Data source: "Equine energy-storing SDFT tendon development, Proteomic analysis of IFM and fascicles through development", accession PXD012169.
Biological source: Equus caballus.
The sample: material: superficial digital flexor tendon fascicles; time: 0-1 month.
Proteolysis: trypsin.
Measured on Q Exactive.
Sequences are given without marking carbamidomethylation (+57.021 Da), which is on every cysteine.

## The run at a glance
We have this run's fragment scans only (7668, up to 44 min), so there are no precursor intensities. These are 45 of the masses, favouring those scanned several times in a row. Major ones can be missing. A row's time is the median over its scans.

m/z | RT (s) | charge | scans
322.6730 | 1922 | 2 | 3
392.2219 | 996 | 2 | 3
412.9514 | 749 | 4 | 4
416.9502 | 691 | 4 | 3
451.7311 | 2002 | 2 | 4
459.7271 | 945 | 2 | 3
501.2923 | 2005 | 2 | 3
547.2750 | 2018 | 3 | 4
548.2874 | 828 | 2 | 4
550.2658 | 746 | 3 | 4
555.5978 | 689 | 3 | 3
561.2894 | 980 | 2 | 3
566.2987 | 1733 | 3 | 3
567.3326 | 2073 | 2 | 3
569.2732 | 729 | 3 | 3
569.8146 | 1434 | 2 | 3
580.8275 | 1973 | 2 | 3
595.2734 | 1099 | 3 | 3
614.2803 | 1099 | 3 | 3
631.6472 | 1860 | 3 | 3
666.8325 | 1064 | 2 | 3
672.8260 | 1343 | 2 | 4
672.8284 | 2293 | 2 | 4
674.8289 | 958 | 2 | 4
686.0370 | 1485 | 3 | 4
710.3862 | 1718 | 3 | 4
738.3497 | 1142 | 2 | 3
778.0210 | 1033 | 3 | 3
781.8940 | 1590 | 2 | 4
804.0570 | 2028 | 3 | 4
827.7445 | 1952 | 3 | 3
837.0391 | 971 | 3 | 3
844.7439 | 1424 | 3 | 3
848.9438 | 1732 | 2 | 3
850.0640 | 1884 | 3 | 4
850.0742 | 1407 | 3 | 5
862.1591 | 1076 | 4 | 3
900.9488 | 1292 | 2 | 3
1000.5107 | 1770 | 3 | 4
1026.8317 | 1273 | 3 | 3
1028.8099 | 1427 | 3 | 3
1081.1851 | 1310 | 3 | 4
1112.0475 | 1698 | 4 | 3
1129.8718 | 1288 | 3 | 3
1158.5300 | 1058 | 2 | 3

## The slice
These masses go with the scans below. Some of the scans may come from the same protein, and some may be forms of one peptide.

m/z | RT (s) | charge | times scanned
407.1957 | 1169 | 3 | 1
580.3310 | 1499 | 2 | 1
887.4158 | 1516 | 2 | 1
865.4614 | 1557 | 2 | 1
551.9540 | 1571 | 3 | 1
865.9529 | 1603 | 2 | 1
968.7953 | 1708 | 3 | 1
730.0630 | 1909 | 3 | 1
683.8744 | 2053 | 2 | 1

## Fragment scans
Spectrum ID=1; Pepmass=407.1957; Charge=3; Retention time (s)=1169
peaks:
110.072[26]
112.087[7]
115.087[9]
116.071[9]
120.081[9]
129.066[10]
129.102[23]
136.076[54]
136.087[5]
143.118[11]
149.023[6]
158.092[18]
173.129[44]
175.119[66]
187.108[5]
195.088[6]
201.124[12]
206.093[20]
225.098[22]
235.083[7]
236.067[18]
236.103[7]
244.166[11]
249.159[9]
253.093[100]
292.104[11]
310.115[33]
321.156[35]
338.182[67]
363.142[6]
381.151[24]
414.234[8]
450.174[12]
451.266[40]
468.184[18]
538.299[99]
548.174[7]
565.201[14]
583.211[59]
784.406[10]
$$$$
ID: DHGASDVSLYR
Confidence in the match: very strong
Lower-ranked matches: -
Peaks accounted for: y1 at 175.119, y2 at 338.182, y3 at 451.266, y4 at 538.299, b2 at 253.093, b3 at 310.115, b4 at 381.151, b5 at 468.184, b6 at 583.211, y1-NH3 at 158.092, y2-NH3 at 321.156, b2-H2O at 235.083, b4-H2O at 363.142, b5-H2O at 450.174, b6-H2O at 565.201, a2 at 225.098, int GA at 129.066, int SL-CO at 173.129, int VS at 187.108, int HG at 195.088, int SL at 201.124, imm H at 110.072, imm R-NH3 at 112.087, imm Y at 136.076

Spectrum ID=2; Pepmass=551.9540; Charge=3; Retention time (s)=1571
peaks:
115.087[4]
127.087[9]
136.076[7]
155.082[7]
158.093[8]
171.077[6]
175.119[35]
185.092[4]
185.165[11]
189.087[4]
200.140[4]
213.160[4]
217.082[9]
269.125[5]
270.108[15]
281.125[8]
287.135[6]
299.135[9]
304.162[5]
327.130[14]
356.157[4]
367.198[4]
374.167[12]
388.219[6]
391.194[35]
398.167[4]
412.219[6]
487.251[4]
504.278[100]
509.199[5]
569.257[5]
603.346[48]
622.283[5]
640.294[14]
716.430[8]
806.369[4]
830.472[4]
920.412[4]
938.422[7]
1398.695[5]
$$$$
ID: GPGDLEAPSNLVISER
Confidence in the match: very strong
Lower-ranked matches: -
Peaks accounted for: y1 at 175.119, y2 at 304.162, y3 at 391.194, y4 at 504.278, y5 at 603.346, y6 at 716.430, y7 at 830.472, b2 at 155.082, b4 at 327.130, b6 at 569.257, b7 at 640.294, b10 at 938.422, y1-NH3 at 158.093, y2-NH3 at 287.135, y3-NH3 at 374.167, y4-NH3 at 487.251, b7-H2O at 622.283, b9-H2O at 806.369, b10-H2O at 920.412, a2 at 127.087, a4 at 299.135, int PS at 185.092, int LV-CO at 185.165, int SE-CO at 189.087, int LV at 213.160, int SE at 217.082, int PGD at 270.108, int PSNL at 412.219

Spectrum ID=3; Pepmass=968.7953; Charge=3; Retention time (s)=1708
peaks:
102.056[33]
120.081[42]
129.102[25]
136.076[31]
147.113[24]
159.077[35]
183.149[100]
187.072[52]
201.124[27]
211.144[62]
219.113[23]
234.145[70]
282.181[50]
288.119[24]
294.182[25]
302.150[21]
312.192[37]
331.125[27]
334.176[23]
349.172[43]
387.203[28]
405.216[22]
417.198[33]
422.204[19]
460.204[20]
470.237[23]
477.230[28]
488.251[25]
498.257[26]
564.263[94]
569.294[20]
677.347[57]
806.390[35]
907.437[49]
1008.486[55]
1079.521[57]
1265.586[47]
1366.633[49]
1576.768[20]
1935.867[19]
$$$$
ID: ISVFATYSSGEGEPLTGEATTELSQDSK
Confidence in the match: very strong
Lower-ranked matches: -
Peaks accounted for: y1 at 147.113, y2 at 234.145, y3 at 349.172, y4 at 477.230, y5 at 564.263, y6 at 677.347, y7 at 806.390, y8 at 907.437, y9 at 1008.486, y10 at 1079.521, y12 at 1265.586, y13 at 1366.633, y15 at 1576.768, b2 at 201.124, y1-H2O at 129.102, y4-NH3 at 460.204, b3-H2O at 282.181, int TG at 159.077, int PL-CO at 183.149, int GE at 187.072, int PL at 211.144, int FA at 219.113, int TGE at 288.119, int PLT-H2O at 294.182, int PLT at 312.192, int SQD at 331.125, int SVF at 334.176, int SVFA at 405.216, int PLTGE at 498.257, int PLTGEA at 569.294, imm E at 102.056, imm F at 120.081, imm Y at 136.076

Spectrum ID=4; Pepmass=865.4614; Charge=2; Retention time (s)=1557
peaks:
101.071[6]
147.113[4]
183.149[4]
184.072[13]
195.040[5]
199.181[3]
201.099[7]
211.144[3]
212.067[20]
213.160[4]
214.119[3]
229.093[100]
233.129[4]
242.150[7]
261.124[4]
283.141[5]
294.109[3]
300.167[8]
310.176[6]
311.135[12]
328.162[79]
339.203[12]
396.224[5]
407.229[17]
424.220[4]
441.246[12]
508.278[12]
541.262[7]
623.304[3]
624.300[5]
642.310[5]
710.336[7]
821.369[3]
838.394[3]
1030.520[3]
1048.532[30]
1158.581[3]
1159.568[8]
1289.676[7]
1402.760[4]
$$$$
ID: NNVILQPLQSDTPYK
Confidence in the match: very strong
Lower-ranked matches: -
Peaks accounted for: y1 at 147.113, y2 at 310.176, y3 at 407.229, y4 at 508.278, y5 at 623.304, y6 at 710.336, y7 at 838.394, y9 at 1048.532, y11 at 1289.676, y12 at 1402.760, b2 at 229.093, b3 at 328.162, b4 at 441.246, y7-NH3 at 821.369, y9-H2O at 1030.520, y10-H2O at 1158.581, y10-NH3 at 1159.568, b2-NH3 at 212.067, b3-NH3 at 311.135, b4-NH3 at 424.220, a2 at 201.099, a3 at 300.167, int PL-CO at 183.149, int PL at 211.144, int VI at 213.160, int NV at 214.119, int PY-CO at 233.129, int LQ at 242.150, int PY at 261.124, int LQP at 339.203, int PLQSD at 541.262, int PLQSDT at 642.310, imm Q at 101.071

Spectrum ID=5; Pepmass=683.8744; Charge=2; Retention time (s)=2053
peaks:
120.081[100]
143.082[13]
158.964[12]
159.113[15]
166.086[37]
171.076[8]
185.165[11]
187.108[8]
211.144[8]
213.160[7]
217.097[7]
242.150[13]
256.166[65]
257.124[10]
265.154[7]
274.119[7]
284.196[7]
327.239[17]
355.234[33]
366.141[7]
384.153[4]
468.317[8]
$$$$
ID: AALVIQQSGFSVF
Confidence in the match: very strong
Lower-ranked matches: -
Peaks accounted for: y1 at 166.086, y2 at 265.154, b2 at 143.082, b3 at 256.166, b4 at 355.234, b5 at 468.317, a4 at 327.239, int SV-CO at 159.113, int LV-CO at 185.165, int SV at 187.108, int LV at 213.160, int IQ at 242.150, int QQ at 257.124, int ALV at 284.196, imm F at 120.081

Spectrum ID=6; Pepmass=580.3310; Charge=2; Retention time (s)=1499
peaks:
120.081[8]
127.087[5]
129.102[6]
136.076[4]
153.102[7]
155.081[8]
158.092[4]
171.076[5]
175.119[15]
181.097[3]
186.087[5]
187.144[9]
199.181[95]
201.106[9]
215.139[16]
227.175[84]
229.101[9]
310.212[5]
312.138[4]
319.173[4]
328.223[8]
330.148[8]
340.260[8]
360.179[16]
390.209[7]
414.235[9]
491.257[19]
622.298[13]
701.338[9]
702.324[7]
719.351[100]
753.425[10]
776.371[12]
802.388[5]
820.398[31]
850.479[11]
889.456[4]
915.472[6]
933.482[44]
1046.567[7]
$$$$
ID: ILLTPMTAGSR
Confidence in the match: very strong
Lower-ranked matches: -
Peaks accounted for: y1 at 175.119, y3 at 319.173, y4 at 390.209, y5 at 491.257, y6 at 622.298, y7 at 719.351, y7²⁺ at 360.179, y8 at 820.398, y9 at 933.482, y10 at 1046.567, b2 at 227.175, b3 at 340.260, y1-NH3 at 158.092, y7-H2O at 701.338, y7-NH3 at 702.324, y8-H2O at 802.388, y9-H2O at 915.472, a2 at 199.181, int LT-CO at 187.144, int PM-CO at 201.106, int LT at 215.139, int PM at 229.101, int LLT-H2O at 310.212, int TPM-H2O at 312.138, int LLT at 328.223, int TPM at 330.148

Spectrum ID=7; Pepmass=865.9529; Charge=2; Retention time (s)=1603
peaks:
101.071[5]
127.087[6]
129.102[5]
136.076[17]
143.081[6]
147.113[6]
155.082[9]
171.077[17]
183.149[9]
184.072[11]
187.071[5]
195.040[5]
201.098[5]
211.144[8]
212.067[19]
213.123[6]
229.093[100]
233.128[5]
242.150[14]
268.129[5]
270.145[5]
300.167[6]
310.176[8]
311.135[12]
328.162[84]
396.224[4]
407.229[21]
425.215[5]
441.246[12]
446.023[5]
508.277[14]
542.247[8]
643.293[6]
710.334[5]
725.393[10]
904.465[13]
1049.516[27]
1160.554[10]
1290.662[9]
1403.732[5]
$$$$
Relative to scan 4, the neutral mass is about 0.98 Da heavier. The peaks in common include that scan's b2, b3, b4, y1, y2, y3, y4 and y6. Moved by the same mass: that scan's y9 to 1049.516, y11 to 1290.662, y12 to 1403.732.
ID: NNVILQPLQ[Deamidated]SDTPYK
Confidence in the match: strong
Lower-ranked matches: -
Peaks accounted for: y1 at 147.113, y2 at 310.176, y3 at 407.229, y4 at 508.277, y6 at 710.334, y9 at 1049.516, y11 at 1290.662, y12 at 1403.732, b2 at 229.093, b3 at 328.162, b4 at 441.246, y1-H2O at 129.102, y10-NH3 at 1160.554, b2-NH3 at 212.067, b3-NH3 at 311.135, a2 at 201.098, a3 at 300.167, int PL-CO at 183.149, int PL at 211.144, int LQ at 242.150, int PLQ[Deamidated]SD at 542.247, int PLQ[Deamidated]SDT at 643.293, imm Q at 101.071, imm Y at 136.076

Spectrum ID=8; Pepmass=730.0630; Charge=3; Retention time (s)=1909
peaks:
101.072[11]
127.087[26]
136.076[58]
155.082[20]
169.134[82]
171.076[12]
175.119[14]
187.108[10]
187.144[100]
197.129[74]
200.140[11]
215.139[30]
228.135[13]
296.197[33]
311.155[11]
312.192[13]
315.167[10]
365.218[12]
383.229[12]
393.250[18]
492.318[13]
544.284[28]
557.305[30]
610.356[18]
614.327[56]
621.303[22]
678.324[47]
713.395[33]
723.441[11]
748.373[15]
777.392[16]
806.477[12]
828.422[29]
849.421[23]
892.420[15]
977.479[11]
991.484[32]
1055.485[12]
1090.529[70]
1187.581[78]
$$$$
ID: TLPVPVVSLNIYDVGPTTM[Oxidation]R
Confidence in the match: strong
Lower-ranked matches: -
Peaks accounted for: y1 at 175.119, y5 at 621.303, y5²⁺ at 311.155, y6 at 678.324, y7 at 777.392, y8 at 892.420, y9 at 1055.485, b2 at 215.139, b3 at 312.192, y5-CH4SO at 557.305, y6-CH4SO at 614.327, y7-CH4SO at 713.395, y8-CH4SO at 828.422, y9-CH4SO at 991.484, b2-H2O at 197.129, b4-H2O at 393.250, a2 at 187.144, int VPV at 296.197, int SLN at 315.167, int PVVS at 383.229, int PVPVV at 492.318, int PVVSLN at 610.356, imm Y at 136.076

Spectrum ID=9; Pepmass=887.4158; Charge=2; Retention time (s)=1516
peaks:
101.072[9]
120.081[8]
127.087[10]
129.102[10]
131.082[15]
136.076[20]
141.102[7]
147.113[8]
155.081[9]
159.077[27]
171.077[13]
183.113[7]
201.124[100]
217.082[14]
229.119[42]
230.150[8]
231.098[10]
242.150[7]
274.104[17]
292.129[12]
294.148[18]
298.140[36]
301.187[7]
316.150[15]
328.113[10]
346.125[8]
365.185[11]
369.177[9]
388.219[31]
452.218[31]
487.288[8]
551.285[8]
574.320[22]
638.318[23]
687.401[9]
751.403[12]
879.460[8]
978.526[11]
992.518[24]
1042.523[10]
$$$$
ID: DLSADTEYQISVSAM[Oxidation]K
Confidence in the match: very strong
Lower-ranked matches: -
Peaks accounted for: y1 at 147.113, y2 at 294.148, y3 at 365.185, y4 at 452.218, y5 at 551.285, y6 at 638.318, y7 at 751.403, y8 at 879.460, y9 at 1042.523, b2 at 229.119, b3 at 316.150, y1-H2O at 129.102, y2-CH4SO at 230.150, y3-CH4SO at 301.187, y4-CH4SO at 388.219, y5-CH4SO at 487.288, y6-CH4SO at 574.320, y7-CH4SO at 687.401, y9-CH4SO at 978.526, b3-H2O at 298.140, b4-H2O at 369.177, a2 at 201.124, int SA-CO at 131.082, int SA at 159.077, int DT at 217.082, int TE at 231.098, int QI at 242.150, int SAD at 274.104, int YQ at 292.129, int DTE-H2O at 328.113, int DTE at 346.125, imm Q at 101.072, imm Y at 136.076

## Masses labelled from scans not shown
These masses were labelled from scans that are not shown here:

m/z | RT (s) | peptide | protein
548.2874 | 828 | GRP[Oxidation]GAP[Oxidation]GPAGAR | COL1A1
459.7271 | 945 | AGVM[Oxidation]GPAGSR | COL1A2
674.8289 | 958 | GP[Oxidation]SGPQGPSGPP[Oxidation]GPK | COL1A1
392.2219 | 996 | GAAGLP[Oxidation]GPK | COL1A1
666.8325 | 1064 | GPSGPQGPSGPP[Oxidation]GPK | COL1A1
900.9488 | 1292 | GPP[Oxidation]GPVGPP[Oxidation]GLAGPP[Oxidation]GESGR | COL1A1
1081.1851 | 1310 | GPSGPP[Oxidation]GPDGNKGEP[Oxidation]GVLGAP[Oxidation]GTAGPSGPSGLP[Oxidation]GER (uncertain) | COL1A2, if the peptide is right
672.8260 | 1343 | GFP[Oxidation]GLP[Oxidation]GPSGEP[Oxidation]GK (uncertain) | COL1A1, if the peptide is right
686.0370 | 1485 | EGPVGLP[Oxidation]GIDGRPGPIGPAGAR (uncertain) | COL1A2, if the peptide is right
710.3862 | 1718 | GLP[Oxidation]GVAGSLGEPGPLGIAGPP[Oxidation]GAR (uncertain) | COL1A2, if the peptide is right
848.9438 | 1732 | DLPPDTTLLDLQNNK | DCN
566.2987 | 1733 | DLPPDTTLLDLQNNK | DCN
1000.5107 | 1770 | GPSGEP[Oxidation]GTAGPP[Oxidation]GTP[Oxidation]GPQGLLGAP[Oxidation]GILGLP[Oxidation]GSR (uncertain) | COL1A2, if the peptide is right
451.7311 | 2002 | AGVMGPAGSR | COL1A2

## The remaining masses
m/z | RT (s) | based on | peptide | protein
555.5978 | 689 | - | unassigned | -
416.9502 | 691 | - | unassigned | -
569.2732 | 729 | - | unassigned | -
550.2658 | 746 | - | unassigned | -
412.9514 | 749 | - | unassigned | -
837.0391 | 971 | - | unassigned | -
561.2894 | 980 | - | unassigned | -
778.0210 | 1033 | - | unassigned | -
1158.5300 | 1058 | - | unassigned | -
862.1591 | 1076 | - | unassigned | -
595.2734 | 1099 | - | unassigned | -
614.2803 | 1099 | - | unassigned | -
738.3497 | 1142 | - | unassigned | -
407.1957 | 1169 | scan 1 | DHGASDVSLYR | COL12A1
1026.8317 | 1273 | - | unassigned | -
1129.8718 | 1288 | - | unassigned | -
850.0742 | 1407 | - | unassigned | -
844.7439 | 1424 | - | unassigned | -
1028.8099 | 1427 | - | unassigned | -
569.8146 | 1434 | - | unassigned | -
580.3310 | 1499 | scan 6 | ILLTPMTAGSR | COL12A1
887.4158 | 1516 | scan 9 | DLSADTEYQISVSAM[Oxidation]K | COL12A1
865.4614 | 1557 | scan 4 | NNVILQPLQSDTPYK | COL12A1
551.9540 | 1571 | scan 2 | GPGDLEAPSNLVISER | COL12A1
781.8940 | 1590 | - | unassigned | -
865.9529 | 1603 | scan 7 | NNVILQPLQ[Deamidated]SDTPYK | COL12A1
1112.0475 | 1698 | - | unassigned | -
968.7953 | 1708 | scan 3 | ISVFATYSSGEGEPLTGEATTELSQDSK | COL12A1
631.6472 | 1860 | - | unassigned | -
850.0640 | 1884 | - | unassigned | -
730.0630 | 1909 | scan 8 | TLPVPVVSLNIYDVGPTTM[Oxidation]R | COL12A1
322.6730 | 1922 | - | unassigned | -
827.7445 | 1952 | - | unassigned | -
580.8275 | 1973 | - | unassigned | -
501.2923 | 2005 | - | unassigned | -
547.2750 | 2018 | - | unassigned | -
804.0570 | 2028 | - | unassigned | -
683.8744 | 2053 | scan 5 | AALVIQQSGFSVF | COL12A1
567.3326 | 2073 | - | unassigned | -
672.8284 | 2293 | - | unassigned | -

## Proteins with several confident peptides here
- Scans 1, 2, 3, 4, 5, 6, 7, 8 and 9: 8 peptides of Collagen alpha-1(XII) chain (COL12A1, A0A3Q2HPX3). These scans cover residues 366-376, 393-408, 973-1000, 1381-1396, 1472-1491, 1676-1686, 2080-2094 and 2446-2458 of its 3120 residues.